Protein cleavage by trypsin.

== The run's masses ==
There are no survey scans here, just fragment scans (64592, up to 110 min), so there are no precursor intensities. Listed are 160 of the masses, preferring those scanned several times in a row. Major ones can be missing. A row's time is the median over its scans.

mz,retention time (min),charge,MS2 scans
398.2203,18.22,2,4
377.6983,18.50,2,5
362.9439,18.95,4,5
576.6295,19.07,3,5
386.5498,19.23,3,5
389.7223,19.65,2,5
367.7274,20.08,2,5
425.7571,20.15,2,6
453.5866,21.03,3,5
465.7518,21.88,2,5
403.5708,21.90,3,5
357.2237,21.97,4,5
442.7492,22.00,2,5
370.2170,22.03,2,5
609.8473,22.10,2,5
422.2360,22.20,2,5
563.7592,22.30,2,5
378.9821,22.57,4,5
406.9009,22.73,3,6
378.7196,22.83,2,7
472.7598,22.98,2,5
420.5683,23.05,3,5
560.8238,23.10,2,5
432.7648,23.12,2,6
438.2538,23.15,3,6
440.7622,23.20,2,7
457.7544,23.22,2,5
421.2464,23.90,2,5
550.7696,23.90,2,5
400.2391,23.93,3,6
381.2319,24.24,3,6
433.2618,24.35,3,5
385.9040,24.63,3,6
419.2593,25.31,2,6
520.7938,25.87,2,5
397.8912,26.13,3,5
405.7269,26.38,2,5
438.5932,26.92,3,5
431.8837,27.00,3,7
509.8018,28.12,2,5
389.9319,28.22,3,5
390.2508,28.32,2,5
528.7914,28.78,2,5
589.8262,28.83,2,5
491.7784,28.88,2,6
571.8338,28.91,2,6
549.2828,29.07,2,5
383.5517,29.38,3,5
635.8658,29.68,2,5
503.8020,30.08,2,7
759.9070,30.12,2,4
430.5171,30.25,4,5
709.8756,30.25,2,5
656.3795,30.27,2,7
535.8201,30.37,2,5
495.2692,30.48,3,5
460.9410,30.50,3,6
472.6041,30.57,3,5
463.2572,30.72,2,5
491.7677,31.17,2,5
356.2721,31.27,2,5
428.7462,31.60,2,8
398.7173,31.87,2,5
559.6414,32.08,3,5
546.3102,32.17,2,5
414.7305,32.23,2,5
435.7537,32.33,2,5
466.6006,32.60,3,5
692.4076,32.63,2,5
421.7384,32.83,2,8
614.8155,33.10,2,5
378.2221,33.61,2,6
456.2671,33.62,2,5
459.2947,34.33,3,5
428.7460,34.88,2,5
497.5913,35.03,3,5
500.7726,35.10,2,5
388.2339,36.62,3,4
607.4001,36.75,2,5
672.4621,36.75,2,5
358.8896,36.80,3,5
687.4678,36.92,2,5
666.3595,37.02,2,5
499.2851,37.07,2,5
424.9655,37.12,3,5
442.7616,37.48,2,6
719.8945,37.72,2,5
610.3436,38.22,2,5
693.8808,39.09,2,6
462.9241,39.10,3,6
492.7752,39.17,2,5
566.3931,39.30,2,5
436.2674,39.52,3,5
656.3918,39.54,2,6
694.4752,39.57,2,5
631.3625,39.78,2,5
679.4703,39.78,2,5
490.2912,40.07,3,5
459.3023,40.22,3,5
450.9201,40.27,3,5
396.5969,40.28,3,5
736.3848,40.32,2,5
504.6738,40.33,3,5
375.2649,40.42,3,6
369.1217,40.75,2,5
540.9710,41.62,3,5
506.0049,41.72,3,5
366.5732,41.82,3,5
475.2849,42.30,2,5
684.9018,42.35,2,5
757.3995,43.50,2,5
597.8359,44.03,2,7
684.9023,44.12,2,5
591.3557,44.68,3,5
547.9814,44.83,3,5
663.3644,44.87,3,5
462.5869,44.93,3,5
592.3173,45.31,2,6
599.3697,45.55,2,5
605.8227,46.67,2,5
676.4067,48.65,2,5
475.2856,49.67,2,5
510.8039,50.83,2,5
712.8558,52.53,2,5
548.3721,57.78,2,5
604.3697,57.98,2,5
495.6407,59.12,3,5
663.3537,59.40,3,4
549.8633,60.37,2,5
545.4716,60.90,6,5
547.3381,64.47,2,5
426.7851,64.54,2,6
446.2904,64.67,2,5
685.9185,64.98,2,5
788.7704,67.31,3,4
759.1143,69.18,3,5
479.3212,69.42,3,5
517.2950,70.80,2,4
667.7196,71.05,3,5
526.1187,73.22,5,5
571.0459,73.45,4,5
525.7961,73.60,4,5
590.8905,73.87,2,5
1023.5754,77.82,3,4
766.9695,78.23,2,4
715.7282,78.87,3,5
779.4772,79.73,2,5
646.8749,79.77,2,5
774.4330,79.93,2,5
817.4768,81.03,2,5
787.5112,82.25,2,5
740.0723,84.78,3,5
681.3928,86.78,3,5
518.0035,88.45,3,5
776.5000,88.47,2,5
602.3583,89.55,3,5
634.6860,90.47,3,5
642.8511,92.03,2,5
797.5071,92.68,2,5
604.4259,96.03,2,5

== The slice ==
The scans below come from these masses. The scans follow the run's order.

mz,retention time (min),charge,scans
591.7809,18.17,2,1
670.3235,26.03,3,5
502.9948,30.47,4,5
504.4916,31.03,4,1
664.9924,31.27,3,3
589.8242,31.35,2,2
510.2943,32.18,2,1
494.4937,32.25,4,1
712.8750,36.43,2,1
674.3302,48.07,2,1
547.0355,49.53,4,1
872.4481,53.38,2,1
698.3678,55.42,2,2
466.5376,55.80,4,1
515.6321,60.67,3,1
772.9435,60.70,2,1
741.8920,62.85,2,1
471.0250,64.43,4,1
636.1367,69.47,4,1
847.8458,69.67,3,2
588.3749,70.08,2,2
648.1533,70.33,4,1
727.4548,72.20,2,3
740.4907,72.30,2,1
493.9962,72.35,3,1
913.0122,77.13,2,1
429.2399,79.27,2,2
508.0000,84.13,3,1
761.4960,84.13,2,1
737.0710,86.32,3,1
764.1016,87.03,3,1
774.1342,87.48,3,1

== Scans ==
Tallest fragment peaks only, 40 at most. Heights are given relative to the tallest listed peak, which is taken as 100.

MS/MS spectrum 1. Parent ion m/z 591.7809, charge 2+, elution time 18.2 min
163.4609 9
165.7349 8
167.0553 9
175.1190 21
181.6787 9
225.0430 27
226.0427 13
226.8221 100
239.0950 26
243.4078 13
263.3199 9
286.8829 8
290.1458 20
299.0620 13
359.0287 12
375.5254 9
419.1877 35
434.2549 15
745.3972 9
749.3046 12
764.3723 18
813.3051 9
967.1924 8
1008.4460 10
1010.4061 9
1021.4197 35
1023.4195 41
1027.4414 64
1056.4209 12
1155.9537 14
Rank 1: (+304.21)-EQSDEDR
Assignment confidence: low
Marked peaks:
175.12  y1
290.15  y2
419.19  y3
749.30  y6
434.25  b1
764.37  b4
1008.45  b6

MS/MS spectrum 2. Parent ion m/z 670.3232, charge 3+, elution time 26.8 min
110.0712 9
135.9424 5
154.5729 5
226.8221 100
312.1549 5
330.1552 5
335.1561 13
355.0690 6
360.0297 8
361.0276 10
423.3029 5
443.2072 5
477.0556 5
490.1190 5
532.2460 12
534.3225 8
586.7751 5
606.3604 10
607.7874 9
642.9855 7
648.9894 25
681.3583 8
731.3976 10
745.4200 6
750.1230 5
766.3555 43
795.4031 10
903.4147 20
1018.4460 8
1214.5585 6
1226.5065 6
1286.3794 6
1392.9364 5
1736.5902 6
Rank 1: (+304.21)-GTAM(+15.99)NPVDHPHGGGEGR
Assignment confidence: very high
Marked peaks:
532.25  y6
335.16  y7^2
766.36  y8
903.41  y9
1018.45  y10
1214.56  y12
607.79  y12^2
534.32  b3
681.36  b4
795.40  b5
443.21  y9-H2O^2
731.40  b5-CH4SO
648.99  parent-CH4SO^3
312.15  int PVD
110.07  imm. H

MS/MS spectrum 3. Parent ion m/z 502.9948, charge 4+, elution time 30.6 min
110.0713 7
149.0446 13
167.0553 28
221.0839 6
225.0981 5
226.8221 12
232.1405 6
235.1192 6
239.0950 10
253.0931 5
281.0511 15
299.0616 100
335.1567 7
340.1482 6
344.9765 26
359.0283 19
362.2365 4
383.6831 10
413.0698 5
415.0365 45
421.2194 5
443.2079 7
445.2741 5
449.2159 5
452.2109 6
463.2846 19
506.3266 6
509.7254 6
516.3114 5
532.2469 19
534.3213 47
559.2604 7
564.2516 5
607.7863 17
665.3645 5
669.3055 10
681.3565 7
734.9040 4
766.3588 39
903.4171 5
Same neutral mass as scan 2, at another charge, but 4 min later. Shared peaks include scan 2's b3, b4, y6, y7^2, y8, y9 and y12^2.
Rank 1: (+304.21)-GTAM(+15.99)NPVDHPHGGGEGR
Assignment confidence: very high
Marked peaks:
232.14  y2
532.25  y6
669.31  y7
335.16  y7^2
766.36  y8
383.68  y8^2
903.42  y9
452.21  y9^2
509.73  y10^2
559.26  y11^2
607.79  y12^2
362.24  b1
463.28  b2
534.32  b3
681.36  b4
443.21  y9-H2O^2
445.27  b2-H2O
516.31  b3-H2O
506.33  a3
225.10  int DH-CO
235.12  int HP
253.09  int DH
449.22  int PVDH
110.07  imm. H

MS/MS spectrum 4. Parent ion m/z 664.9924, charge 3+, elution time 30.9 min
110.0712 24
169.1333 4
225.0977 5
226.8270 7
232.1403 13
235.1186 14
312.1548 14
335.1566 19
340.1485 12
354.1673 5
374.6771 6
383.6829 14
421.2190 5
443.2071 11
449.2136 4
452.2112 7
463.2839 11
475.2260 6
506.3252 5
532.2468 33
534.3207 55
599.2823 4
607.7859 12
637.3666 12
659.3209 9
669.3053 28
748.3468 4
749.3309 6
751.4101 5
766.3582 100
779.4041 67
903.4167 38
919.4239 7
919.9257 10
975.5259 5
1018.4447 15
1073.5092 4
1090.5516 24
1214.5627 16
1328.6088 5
Against scan 2, this peptide measures about 15.99 Da lighter. The peaks in common include scan 2's b3, y6, y7^2, y8, y9, y10, y12 and y12^2. Moved by the same mass: that scan's b5 to 779.40.
Rank 1: (+304.21)-GTAMNPVDHPHGGGEGR
Assignment confidence: very high
Marked peaks:
232.14  y2
475.23  y5
532.25  y6
669.31  y7
335.16  y7^2
766.36  y8
383.68  y8^2
903.42  y9
452.21  y9^2
1018.44  y10
1214.56  y12
607.79  y12^2
1328.61  y13
463.28  b2
534.32  b3
779.40  b5
975.53  b7
1090.55  b8
748.35  y8-H2O
749.33  y8-NH3
374.68  y8-H2O^2
443.21  y9-H2O^2
506.33  a3
751.41  a5
659.32  parent-NH3^3
235.12  int HP
312.15  int PVD
449.21  int PVDH
110.07  imm. H

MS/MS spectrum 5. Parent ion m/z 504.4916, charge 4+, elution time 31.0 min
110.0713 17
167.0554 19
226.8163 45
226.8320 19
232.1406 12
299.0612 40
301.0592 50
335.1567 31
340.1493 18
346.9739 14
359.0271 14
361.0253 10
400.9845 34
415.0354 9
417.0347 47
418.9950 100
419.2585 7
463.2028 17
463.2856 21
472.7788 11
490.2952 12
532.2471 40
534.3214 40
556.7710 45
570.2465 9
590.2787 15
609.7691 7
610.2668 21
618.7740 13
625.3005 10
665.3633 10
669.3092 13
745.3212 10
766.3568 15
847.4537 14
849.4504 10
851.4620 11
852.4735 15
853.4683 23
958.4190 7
Against scan 4, this peptide measures about 21.98 Da heavier. Shared peaks include that scan's b2, b3, y2, y6, y7, y7^2 and y8. Moved by the same mass, divided by the ion's charge: scan 4's y12^2 to 618.77.
Rank 1: (+304.21)-GTAMNPVDHPHGGGEGR, carrying a sodium ion in place of a proton (+21.982 Da) at an undetermined site
Assignment confidence: high
Marked peaks:
232.14  y2
532.25  y6
669.31  y7
335.16  y7^2
766.36  y8
570.25  y11^2
618.77  y12^2
463.29  b2
534.32  b3
665.36  b4
625.30  b9^2
609.77  y12-H2O^2
610.27  y12-NH3^2
110.07  imm. H

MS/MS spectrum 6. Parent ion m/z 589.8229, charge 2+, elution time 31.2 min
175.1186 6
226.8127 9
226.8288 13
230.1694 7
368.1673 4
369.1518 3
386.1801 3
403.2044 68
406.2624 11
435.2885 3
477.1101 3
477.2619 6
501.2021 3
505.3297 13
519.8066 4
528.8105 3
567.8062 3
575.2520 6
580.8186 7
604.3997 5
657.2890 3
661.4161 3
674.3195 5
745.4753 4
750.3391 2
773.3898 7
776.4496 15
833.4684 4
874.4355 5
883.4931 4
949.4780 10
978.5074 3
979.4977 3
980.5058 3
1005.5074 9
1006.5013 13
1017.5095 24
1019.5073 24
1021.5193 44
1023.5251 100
Rank 1: (+304.21)-TVVGDGNGR
Assignment confidence: very high
Marked peaks:
175.12  y1
403.20  y4
575.25  y6
674.32  y7
773.39  y8
406.26  b1
505.33  b2
604.40  b3
661.42  b4
776.45  b5
833.47  b6
386.18  y4-NH3
501.20  y5-NH3
657.29  y7-NH3
580.82  parent-H2O^2

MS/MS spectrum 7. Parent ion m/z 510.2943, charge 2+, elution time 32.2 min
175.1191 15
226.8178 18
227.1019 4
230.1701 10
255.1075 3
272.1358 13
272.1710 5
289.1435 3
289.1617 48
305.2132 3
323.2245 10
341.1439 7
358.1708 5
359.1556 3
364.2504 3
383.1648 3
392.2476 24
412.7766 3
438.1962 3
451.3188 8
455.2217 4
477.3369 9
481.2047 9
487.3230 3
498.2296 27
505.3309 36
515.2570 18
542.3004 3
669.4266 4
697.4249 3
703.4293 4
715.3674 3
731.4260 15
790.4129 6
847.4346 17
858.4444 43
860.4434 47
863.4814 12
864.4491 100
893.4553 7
Rank 1: (+304.21)-SIEGGPR
Assignment confidence: low
Marked peaks:
175.12  y1
272.17  y2
515.26  y5
392.25  b1
505.33  b2
498.23  y5-NH3
487.32  b2-H2O
364.25  a1
477.34  a2
341.14  int EGGP
305.21  tag ion

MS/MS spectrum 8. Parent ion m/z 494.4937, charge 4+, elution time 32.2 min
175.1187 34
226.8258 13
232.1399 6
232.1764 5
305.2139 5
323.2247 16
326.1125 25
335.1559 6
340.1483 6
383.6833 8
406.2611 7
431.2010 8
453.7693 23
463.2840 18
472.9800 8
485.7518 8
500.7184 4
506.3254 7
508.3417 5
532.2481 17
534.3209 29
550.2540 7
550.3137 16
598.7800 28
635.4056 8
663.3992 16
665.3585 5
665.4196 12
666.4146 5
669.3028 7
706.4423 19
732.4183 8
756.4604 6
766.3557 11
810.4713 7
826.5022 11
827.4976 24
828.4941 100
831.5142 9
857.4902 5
Relative to scan 4, this peptide measures about 18.01 Da lighter. The peaks in common include scan 4's b2, b3, y2, y6, y7, y7^2, y8 and y8^2. Shifted by that mass, divided by the ion's charge: that scan's y12^2 to 598.78.
Rank 1: (+304.21)-GTAMNPVD(-18.01)HPHGGGEGR
Assignment confidence: high
Marked peaks:
175.12  y1
232.14  y2
532.25  y6
669.30  y7
335.16  y7^2
766.36  y8
383.68  y8^2
500.72  y10^2
550.25  y11^2
598.78  y12^2
463.28  b2
534.32  b3
665.36  b4
506.33  a3
431.20  int PVD(-18.01)H
305.21  tag ion

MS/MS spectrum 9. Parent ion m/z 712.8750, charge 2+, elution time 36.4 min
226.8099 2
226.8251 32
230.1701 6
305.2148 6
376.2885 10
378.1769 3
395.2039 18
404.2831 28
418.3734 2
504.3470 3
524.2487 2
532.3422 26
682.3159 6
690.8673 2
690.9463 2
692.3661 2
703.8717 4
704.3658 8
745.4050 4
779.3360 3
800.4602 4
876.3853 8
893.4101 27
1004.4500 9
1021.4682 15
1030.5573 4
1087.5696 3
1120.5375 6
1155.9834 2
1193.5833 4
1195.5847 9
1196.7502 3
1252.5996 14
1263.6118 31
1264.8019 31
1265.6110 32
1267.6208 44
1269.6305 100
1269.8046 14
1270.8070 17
Rank 1: (+304.21)-VQPNGTEGYR
Assignment confidence: very high
Marked peaks:
395.20  y3
524.25  y4
682.32  y6
893.41  y8
1021.47  y9
404.28  b1
532.34  b2
800.46  b5
1030.56  b7
1087.57  b8
378.18  y3-NH3
779.34  y7-NH3
876.39  y8-NH3
1004.45  y9-NH3
376.29  a1
504.35  a2
703.87  parent-H2O^2
704.37  parent-NH3^2
305.21  tag ion

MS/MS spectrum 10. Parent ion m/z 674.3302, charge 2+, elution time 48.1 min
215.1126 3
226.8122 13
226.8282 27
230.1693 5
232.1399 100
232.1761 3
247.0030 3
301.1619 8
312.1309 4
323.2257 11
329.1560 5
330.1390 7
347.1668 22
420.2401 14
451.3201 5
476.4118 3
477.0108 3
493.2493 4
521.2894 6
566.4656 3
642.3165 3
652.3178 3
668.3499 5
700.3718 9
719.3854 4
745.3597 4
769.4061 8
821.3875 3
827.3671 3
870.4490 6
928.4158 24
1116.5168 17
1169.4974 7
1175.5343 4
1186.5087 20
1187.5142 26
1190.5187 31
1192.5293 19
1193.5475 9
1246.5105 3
Rank 1: (+304.21)-DTFTTMN(+0.98)GR
Assignment confidence: very high
Marked peaks:
232.14  y2
347.17  y3
827.37  y7
928.42  y8
420.24  b1
521.29  b2
668.35  b3
769.41  b4
870.45  b5
1116.52  b7
215.11  y2-NH3
329.16  y3-H2O
330.14  y3-NH3

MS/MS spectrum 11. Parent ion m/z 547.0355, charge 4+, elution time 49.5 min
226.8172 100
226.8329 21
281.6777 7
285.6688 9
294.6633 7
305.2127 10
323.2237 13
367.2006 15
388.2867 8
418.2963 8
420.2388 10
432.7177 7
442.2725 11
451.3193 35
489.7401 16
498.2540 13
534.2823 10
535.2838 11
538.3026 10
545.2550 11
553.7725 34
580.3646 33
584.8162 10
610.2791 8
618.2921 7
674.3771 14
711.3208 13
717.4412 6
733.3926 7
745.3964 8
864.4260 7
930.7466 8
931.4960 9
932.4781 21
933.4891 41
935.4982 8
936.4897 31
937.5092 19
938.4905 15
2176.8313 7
Rank 1: (+304.21)-HQYMNQEADLAEK(+304.21)
Assignment confidence: very high
Marked peaks:
451.32  y1
580.36  y2
442.27  b1
285.67  b2^2
733.39  b3
367.20  b3^2
864.43  b4
432.72  b4^2
489.74  b5^2
553.77  b6^2
618.29  b7^2
711.32  b9^2
281.68  y2-H2O^2
545.26  b6-NH3^2
305.21  tag ion

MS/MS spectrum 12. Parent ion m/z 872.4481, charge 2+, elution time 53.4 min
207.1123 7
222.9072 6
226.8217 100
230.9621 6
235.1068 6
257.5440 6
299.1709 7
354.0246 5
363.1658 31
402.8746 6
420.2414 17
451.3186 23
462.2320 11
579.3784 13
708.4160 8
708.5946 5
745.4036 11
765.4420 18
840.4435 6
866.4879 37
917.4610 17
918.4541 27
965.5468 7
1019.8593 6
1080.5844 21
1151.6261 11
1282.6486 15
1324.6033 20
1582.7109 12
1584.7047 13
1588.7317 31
Rank 1: YAQVMADVTGEQK(+304.21)
Assignment confidence: very high
Marked peaks:
451.32  y1
579.38  y2
708.42  y3
765.44  y4
866.49  y5
965.55  y6
1080.58  y7
1151.63  y8
1282.65  y9
235.11  b2
363.17  b3
462.23  b4
207.11  a2
299.17  int AQV

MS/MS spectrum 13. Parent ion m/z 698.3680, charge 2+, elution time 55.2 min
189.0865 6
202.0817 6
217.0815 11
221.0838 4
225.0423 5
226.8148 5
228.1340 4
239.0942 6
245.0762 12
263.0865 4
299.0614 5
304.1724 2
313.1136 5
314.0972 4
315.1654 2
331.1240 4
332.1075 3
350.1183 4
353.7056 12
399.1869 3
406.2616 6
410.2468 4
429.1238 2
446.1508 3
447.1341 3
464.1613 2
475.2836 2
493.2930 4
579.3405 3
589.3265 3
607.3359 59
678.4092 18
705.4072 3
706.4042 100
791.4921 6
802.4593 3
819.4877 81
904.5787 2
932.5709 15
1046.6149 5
Rank 1: (+304.21)-TSNVLINSED
Assignment confidence: very high
Marked peaks:
263.09  y2
350.12  y3
464.16  y4
406.26  b1
493.29  b2
607.34  b3
706.40  b4
819.49  b5
932.57  b6
1046.61  b7
245.08  y2-H2O
332.11  y3-H2O
446.15  y4-H2O
447.13  y4-NH3
475.28  b2-H2O
589.33  b3-H2O
802.46  b5-NH3
579.34  a3
678.41  a4
791.49  a5
904.58  a6
189.09  int SE-CO
202.08  int SN
217.08  int SE
228.13  int IN
313.11  int NSE-H2O
315.17  int INS
331.12  int NSE

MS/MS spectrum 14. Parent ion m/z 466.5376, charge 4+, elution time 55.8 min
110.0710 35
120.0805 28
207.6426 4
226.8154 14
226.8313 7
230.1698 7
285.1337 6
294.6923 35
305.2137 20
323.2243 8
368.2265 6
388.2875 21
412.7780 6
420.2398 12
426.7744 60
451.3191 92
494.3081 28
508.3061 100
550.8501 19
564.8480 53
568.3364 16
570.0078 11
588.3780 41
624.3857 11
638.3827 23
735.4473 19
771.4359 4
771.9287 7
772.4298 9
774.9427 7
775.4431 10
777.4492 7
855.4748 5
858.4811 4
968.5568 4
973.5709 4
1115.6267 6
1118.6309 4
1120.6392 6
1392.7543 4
Rank 1: (+304.21)-DK(+304.21)YIFHK(+304.21)
Assignment confidence: very high
Marked peaks:
451.32  y1
588.38  y2
294.69  y2^2
735.45  y3
368.23  y3^2
420.24  b1
426.77  b2^2
508.31  b3^2
564.85  b4^2
638.38  b5^2
285.13  int FH
110.07  imm. H
120.08  imm. F
305.21  tag ion

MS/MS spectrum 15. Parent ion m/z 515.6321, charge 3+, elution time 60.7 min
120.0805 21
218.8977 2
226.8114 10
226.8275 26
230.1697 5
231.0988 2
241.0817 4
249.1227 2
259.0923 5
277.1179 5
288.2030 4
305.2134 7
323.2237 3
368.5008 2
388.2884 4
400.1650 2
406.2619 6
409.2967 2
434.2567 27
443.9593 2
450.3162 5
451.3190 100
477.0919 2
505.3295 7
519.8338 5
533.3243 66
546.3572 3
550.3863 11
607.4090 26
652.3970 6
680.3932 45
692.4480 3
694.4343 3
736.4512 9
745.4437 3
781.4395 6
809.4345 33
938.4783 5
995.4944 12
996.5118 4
Rank 1: (+304.21)-EVFEEGVK(+304.21)
Assignment confidence: very high
Marked peaks:
451.32  y1
550.39  y2
607.41  y3
736.45  y4
434.26  b1
533.32  b2
680.39  b3
809.43  b4
938.48  b5
995.49  b6
406.26  a1
505.33  a2
652.40  a3
781.44  a4
231.10  int EE-CO
241.08  int EE-H2O
249.12  int FE-CO
259.09  int EE
277.12  int FE
120.08  imm. F
305.21  tag ion

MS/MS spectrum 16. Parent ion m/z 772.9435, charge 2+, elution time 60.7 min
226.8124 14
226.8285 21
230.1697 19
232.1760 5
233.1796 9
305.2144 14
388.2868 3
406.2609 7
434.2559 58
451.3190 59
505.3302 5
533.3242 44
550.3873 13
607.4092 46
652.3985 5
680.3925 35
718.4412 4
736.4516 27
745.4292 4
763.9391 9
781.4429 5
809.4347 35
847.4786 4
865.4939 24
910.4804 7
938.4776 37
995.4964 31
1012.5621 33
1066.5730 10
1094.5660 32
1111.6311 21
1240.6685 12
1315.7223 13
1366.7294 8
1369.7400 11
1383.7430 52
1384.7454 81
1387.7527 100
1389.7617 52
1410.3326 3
Same neutral mass as scan 15, in a different charge state and at about the same time. Recurring here: that scan's b3, b4, b5, b6, y1, y2, y3 and y4.
Rank 1: (+304.21)-EVFEEGVK(+304.21)
Assignment confidence: very high
Marked peaks:
451.32  y1
550.39  y2
607.41  y3
736.45  y4
865.49  y5
1012.56  y6
1111.63  y7
434.26  b1
533.32  b2
680.39  b3
809.43  b4
938.48  b5
995.50  b6
1094.57  b7
718.44  y4-H2O
847.48  y5-H2O
406.26  a1
505.33  a2
652.40  a3
781.44  a4
910.48  a5
1066.57  a7
763.94  parent-H2O^2
305.21  tag ion

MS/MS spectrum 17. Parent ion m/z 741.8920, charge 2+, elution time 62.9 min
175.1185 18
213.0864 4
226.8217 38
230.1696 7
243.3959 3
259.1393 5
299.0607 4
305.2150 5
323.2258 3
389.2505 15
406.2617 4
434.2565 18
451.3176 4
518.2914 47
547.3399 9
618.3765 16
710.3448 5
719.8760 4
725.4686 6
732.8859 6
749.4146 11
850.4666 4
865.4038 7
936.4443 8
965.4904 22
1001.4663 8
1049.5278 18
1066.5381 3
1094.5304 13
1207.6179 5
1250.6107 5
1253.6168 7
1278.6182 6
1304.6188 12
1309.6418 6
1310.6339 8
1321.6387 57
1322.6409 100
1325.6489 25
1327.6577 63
Rank 1: (+304.21)-ELAMTDELTR
Assignment confidence: very high
Marked peaks:
175.12  y1
389.25  y3
518.29  y4
865.40  y7
936.44  y8
1049.53  y9
434.26  b1
547.34  b2
618.38  b3
749.41  b4
850.47  b5
965.49  b6
1094.53  b7
1207.62  b8
259.14  y2-NH3
406.26  a1
1066.54  a7
732.89  parent-H2O^2
305.22  tag ion

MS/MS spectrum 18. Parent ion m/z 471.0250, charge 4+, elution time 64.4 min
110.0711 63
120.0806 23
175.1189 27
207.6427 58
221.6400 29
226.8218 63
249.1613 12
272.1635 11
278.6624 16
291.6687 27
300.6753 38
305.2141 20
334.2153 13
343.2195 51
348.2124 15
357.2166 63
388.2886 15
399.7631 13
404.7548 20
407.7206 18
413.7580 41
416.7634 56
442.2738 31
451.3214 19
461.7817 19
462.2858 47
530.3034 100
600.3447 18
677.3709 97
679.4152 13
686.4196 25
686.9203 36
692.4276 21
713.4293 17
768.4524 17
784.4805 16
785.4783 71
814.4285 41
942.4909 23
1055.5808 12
Rank 1: (+304.21)-HTGLLLQHFGINAR
Assignment confidence: very high
Marked peaks:
175.12  y1
530.30  y5
677.37  y6
814.43  y7
407.72  y7^2
942.49  y8
1055.58  y9
442.27  b1
221.64  b1^2
272.16  b2^2
600.34  b3
300.68  b3^2
713.43  b4
357.22  b4^2
413.76  b5^2
291.67  b3-H2O^2
348.21  b4-H2O^2
404.75  b5-H2O^2
110.07  imm. H
120.08  imm. F
305.21  tag ion

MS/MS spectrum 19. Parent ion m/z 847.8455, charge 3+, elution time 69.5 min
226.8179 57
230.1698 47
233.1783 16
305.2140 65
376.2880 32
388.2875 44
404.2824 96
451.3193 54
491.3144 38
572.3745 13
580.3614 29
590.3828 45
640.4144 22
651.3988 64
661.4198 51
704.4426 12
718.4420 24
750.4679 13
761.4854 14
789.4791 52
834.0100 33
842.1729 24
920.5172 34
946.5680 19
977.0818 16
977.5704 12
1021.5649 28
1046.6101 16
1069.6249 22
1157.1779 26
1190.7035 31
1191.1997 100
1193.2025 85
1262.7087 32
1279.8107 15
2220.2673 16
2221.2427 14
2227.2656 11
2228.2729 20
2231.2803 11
Rank 1: (+304.21)-VSVAGAMTLQK(+304.21)PVAEK(+304.21)
Assignment confidence: very high
Marked peaks:
451.32  y1
580.36  y2
651.40  y3
750.47  y4
1279.81  y6
640.41  y6^2
704.44  y7^2
1069.62  y15^2
404.28  b1
491.31  b2
590.38  b3
661.42  b4
718.44  b5
789.48  b6
920.52  b7
1021.56  b8
1262.71  b10
572.37  b3-H2O
376.29  a1
761.49  a6
842.17  parent-NH3^3
305.21  tag ion

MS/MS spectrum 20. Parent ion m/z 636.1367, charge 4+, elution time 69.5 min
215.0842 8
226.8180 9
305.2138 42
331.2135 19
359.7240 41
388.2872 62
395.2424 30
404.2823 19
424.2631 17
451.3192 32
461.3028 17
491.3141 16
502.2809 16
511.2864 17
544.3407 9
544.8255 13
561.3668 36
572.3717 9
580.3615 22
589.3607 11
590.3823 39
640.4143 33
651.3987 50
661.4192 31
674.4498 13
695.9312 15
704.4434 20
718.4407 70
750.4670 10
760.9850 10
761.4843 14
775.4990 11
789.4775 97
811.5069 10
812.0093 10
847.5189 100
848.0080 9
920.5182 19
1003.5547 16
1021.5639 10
Same neutral mass as scan 19, at another charge and at about the same time. Recurring here: that scan's b7, b8, y1, y2, y3, y4, y6^2 and y7^2.
Rank 1: (+304.21)-VSVAGAMTLQK(+304.21)PVAEK(+304.21)
Assignment confidence: very high
Marked peaks:
451.32  y1
580.36  y2
651.40  y3
750.47  y4
847.52  y5
424.26  y5^2
640.41  y6^2
704.44  y7^2
760.99  y8^2
811.51  y9^2
404.28  b1
491.31  b2
590.38  b3
661.42  b4
718.44  b5
789.48  b6
920.52  b7
1021.56  b8
848.01  b11^2
695.93  y7-NH3^2
572.37  b3-H2O
1003.55  b8-H2O
761.48  a6
561.37  int QK(+304.21)
674.45  int LQK(+304.21)
775.50  int TLQK(+304.21)
305.21  tag ion
812.01  y9^2 iso1

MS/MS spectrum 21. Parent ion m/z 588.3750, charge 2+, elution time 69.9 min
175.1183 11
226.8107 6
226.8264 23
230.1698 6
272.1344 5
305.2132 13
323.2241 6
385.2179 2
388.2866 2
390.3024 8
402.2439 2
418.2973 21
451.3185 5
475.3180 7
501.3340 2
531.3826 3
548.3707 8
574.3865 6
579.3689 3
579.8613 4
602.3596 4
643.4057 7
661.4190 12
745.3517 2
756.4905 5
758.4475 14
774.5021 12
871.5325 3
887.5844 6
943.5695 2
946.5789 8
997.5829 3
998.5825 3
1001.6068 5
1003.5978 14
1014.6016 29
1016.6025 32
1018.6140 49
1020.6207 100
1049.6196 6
Rank 1: (+304.21)-LGVSLLNR
Assignment confidence: very high
Marked peaks:
175.12  y1
402.24  y3
602.36  y5
758.45  y7
418.30  b1
475.32  b2
574.39  b3
661.42  b4
774.50  b5
887.58  b6
272.13  y2-NH3
385.22  y3-NH3
643.41  b4-H2O
756.49  b5-H2O
390.30  a1
579.37  parent-H2O^2
579.86  parent-NH3^2
305.21  tag ion

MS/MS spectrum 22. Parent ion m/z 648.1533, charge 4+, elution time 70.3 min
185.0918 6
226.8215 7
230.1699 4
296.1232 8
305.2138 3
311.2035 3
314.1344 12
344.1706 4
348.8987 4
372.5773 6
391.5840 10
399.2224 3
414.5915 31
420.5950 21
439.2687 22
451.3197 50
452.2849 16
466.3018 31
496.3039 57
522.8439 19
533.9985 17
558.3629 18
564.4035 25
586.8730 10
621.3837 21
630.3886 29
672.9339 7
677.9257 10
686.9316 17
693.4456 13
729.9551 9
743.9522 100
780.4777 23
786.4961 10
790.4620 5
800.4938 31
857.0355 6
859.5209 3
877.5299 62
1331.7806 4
Rank 1: (+304.21)-K(+304.21)GHIAGSINLLPSEIK(+304.21)
Assignment confidence: very high
Marked peaks:
451.32  y1
564.40  y2
693.45  y3
780.48  y4
877.53  y5
439.27  y5^2
466.30  b3^2
311.20  b3^3
522.84  b4^2
348.90  b4^3
558.36  b5^2
372.58  b5^3
586.87  b6^2
391.58  b6^3
630.39  b7^2
420.60  b7^3
686.93  b8^2
743.95  b9^2
496.30  b9^3
800.49  b10^2
534.00  b10^3
857.04  b11^2
859.52  y5-H2O
621.38  b7-H2O^2
677.93  b8-H2O^2
185.09  int PS
296.12  int PSE-H2O
314.13  int PSE
305.21  tag ion

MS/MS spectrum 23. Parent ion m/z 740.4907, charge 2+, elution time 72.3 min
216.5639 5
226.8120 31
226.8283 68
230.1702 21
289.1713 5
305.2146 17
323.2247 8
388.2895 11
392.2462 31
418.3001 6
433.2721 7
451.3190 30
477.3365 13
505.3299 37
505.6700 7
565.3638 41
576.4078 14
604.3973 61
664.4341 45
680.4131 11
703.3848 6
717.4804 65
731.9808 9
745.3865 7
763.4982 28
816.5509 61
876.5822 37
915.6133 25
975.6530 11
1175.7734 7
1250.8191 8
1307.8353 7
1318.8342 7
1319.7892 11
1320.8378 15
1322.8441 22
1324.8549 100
Rank 1: (+304.21)-SLVIVVNK(+304.21)
Assignment confidence: very high
Marked peaks:
451.32  y1
565.36  y2
664.43  y3
763.50  y4
876.58  y5
975.65  y6
392.25  b1
505.33  b2
604.40  b3
717.48  b4
816.55  b5
915.61  b6
477.34  a2
576.41  a3
731.98  parent-NH3^2
305.21  tag ion

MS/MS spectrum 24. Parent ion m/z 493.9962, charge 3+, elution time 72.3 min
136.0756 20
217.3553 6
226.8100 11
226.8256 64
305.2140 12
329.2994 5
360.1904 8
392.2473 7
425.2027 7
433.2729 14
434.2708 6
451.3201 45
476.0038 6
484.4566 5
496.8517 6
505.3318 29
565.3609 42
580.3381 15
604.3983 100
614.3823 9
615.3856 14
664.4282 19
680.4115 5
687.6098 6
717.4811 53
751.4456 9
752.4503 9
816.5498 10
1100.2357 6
Same neutral mass as scan 23, in a different charge state and at about the same time. The peaks in common include scan 23's b1, b2, b3, b4, b5, y1, y2 and y3.
Rank 1: (+304.21)-SLVIVVNK(+304.21)
Assignment confidence: very high
Marked peaks:
451.32  y1
565.36  y2
664.43  y3
392.25  b1
505.33  b2
604.40  b3
717.48  b4
816.55  b5
305.21  tag ion

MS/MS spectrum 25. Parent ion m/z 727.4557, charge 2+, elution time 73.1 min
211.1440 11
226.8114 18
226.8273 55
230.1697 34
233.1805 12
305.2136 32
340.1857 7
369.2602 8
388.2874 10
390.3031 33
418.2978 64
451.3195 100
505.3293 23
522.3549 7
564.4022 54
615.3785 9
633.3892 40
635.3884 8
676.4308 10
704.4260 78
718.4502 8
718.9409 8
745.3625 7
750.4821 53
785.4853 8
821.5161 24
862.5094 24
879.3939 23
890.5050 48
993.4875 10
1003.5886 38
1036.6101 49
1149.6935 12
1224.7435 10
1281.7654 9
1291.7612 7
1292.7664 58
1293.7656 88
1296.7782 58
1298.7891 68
Rank 1: (+304.21)-ISQAWLK(+304.21)
Assignment confidence: very high
Marked peaks:
451.32  y1
564.40  y2
750.48  y3
821.52  y4
1036.61  y6
418.30  b1
505.33  b2
633.39  b3
704.43  b4
890.51  b5
1003.59  b6
615.38  b3-H2O
390.30  a1
676.43  a4
862.51  a5
718.45  parent-H2O^2
718.94  parent-NH3^2
305.21  tag ion

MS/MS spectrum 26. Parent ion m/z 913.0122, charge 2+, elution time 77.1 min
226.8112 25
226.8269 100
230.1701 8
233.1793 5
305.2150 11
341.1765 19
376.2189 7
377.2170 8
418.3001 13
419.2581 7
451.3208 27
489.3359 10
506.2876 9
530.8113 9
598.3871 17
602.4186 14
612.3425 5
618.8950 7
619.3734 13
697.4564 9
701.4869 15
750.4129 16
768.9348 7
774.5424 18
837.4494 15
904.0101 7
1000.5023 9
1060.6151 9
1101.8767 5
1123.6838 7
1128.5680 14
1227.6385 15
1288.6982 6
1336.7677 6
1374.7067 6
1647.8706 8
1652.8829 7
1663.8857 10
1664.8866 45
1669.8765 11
Rank 1: (+304.21)-NSLMSYQVFK(+304.21)
Assignment confidence: very high
Marked peaks:
451.32  y1
598.39  y2
697.46  y3
419.26  b1
506.29  b2
619.37  b3
750.41  b4
837.45  b5
1000.50  b6
1128.57  b7
1227.64  b8
1374.71  b9
904.01  parent-H2O^2
305.22  tag ion

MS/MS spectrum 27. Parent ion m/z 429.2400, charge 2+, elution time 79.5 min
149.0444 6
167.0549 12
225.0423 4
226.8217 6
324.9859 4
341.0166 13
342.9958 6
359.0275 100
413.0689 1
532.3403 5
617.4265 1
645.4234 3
Rank 1: not identified

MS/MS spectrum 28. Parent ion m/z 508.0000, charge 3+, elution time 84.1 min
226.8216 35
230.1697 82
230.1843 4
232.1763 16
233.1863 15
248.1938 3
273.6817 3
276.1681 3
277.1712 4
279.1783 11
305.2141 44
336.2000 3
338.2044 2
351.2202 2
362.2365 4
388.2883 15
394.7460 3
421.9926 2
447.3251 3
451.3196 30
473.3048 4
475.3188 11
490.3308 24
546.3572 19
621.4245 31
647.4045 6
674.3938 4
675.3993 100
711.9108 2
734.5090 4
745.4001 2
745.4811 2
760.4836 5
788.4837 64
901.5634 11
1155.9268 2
Rank 1: (+304.21)-GIAEIIIGK(+304.21)
Assignment confidence: very high
Marked peaks:
451.32  y1
621.42  y3
734.51  y4
362.24  b1
475.32  b2
546.36  b3
675.40  b4
788.48  b5
901.56  b6
490.33  y2-H2O
447.33  a2
647.40  a4
760.48  a5
305.21  tag ion

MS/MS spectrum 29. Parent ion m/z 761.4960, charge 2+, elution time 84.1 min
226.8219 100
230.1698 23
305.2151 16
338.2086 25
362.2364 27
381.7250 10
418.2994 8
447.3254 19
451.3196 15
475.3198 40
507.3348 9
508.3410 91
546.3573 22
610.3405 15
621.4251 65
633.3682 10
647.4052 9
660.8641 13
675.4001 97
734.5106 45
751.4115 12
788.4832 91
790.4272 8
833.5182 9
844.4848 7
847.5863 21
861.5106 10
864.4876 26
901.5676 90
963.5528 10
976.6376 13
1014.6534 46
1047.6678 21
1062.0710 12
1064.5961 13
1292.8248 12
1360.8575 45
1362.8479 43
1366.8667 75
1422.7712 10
The same neutral mass as scan 28, at another charge and at about the same time. Shared peaks include scan 28's b2, b3, b4, b5, b6, y1, y3 and y4.
Rank 1: (+304.21)-GIAEIIIGK(+304.21)
Assignment confidence: very high
Marked peaks:
451.32  y1
508.34  y2
621.43  y3
734.51  y4
847.59  y5
976.64  y6
1047.67  y7
362.24  b1
475.32  b2
546.36  b3
675.40  b4
788.48  b5
901.57  b6
1014.65  b7
447.33  a2
647.41  a4
305.22  tag ion
Probable co-eluting peptide: (+304.21)-RVDSVPFNTVIFTNLTR (3+, m/z 761.76): y6 751.41, b5 861.51, y7 864.49, y12 1422.77

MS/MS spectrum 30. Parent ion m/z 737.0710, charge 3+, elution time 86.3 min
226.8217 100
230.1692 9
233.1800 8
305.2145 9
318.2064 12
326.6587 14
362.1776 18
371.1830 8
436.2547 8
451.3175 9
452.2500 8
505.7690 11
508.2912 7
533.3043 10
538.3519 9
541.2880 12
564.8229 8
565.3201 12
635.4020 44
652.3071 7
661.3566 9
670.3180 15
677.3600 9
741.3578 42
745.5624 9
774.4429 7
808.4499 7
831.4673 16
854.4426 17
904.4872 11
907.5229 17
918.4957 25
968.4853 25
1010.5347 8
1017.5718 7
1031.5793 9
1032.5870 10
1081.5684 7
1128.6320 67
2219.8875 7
Rank 1: (+304.21)-M(+15.99)MSALNLPLSGIQSTLGR
Assignment confidence: low
Next best: (+304.21)-MM(+15.99)SALNLPLSGIQSTLGR (low)
The doubt is over which residue is modified.
Marked peaks, assuming the first:
533.30  y5
661.36  y6
774.44  y7
831.47  y8
918.50  y9
1031.58  y10
1128.63  y11
564.82  y11^2
452.25  b1
670.32  b3
741.36  b4
854.44  b5
968.49  b6
1081.57  b7
652.31  b3-H2O
677.36  b4-CH4SO
904.49  b6-CH4SO
1017.57  b7-CH4SO
305.21  tag ion
1032.59  y10 iso1

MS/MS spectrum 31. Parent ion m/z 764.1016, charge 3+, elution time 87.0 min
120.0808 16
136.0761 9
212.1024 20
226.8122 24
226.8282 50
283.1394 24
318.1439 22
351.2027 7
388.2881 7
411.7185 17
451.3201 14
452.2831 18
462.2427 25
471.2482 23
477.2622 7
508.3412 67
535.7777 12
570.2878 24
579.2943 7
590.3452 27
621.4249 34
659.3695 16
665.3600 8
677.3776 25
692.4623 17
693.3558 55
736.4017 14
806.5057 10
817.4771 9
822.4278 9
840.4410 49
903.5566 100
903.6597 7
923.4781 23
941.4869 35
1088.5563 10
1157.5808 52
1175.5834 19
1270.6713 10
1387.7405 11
Rank 1: (+304.21)-DGISYTFSIVPNALGK(+304.21)
Assignment confidence: very high
Marked peaks:
451.32  y1
508.34  y2
621.42  y3
692.46  y4
806.51  y5
903.56  y6
452.28  y6^2
477.26  b2
590.35  b3
677.38  b4
840.44  b5
941.49  b6
1088.56  b7
1175.58  b8
1387.74  b10
659.37  b4-H2O
822.43  b5-H2O
923.48  b6-H2O
1157.58  b8-H2O
1270.67  b9-H2O
212.10  int PN
283.14  int PNA
120.08  imm. F
136.08  imm. Y

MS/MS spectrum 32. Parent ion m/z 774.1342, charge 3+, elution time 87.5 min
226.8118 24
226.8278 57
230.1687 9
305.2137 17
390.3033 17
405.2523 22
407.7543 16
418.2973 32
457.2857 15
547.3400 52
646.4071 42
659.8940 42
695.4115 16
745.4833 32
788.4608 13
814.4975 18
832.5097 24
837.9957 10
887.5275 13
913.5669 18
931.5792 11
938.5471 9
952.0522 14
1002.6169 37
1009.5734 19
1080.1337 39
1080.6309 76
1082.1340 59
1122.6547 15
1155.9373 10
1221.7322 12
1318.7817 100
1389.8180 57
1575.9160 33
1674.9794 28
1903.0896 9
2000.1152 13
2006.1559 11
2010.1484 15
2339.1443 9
Rank 1: (+304.21)-IEVVSVAPVLAEAMK(+304.21)R
Assignment confidence: very high
Marked peaks:
405.25  y4^2
938.55  y5
1009.57  y6
1122.65  y7
1221.73  y8
1318.78  y9
659.89  y9^2
1389.82  y10
695.41  y10^2
1575.92  y12
788.46  y12^2
1674.98  y13
838.00  y13^2
887.53  y14^2
1903.09  y15
952.05  y15^2
418.30  b1
547.34  b2
646.41  b3
745.48  b4
832.51  b5
931.58  b6
1002.62  b7
814.50  b5-H2O
913.57  b6-H2O
390.30  a1
305.21  tag ion

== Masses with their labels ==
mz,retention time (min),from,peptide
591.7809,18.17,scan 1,(+304.21)-EQSDEDR (uncertain)
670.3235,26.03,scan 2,(+304.21)-GTAM(+15.99)NPVDHPHGGGEGR
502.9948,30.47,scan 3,(+304.21)-GTAM(+15.99)NPVDHPHGGGEGR
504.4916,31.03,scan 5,"(+304.21)-GTAMNPVDHPHGGGEGR plus a sodium ion in place of a proton (+21.982 Da), site not determined"
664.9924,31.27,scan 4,(+304.21)-GTAMNPVDHPHGGGEGR
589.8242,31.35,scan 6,(+304.21)-TVVGDGNGR
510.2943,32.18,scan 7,(+304.21)-SIEGGPR (only a guess)
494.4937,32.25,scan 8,(+304.21)-GTAMNPVD(-18.01)HPHGGGEGR
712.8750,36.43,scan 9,(+304.21)-VQPNGTEGYR
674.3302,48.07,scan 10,(+304.21)-DTFTTMN(+0.98)GR
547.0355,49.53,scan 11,(+304.21)-HQYMNQEADLAEK(+304.21)
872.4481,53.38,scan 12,YAQVMADVTGEQK(+304.21)
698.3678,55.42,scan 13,(+304.21)-TSNVLINSED
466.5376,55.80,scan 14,(+304.21)-DK(+304.21)YIFHK(+304.21)
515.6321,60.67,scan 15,(+304.21)-EVFEEGVK(+304.21)
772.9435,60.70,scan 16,(+304.21)-EVFEEGVK(+304.21)
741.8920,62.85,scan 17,(+304.21)-ELAMTDELTR
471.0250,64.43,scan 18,(+304.21)-HTGLLLQHFGINAR
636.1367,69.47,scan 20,(+304.21)-VSVAGAMTLQK(+304.21)PVAEK(+304.21)
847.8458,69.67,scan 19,(+304.21)-VSVAGAMTLQK(+304.21)PVAEK(+304.21)
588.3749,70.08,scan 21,(+304.21)-LGVSLLNR
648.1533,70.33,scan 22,(+304.21)-K(+304.21)GHIAGSINLLPSEIK(+304.21)
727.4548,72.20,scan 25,(+304.21)-ISQAWLK(+304.21)
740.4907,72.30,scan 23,(+304.21)-SLVIVVNK(+304.21)
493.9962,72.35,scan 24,(+304.21)-SLVIVVNK(+304.21)
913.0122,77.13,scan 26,(+304.21)-NSLMSYQVFK(+304.21)
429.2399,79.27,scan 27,unlabelled
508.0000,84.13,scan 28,(+304.21)-GIAEIIIGK(+304.21)
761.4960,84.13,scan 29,(+304.21)-GIAEIIIGK(+304.21)
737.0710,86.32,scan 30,(+304.21)-M(+15.99)MSALNLPLSGIQSTLGR (site uncertain)
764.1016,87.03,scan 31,(+304.21)-DGISYTFSIVPNALGK(+304.21)
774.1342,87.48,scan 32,(+304.21)-IEVVSVAPVLAEAMK(+304.21)R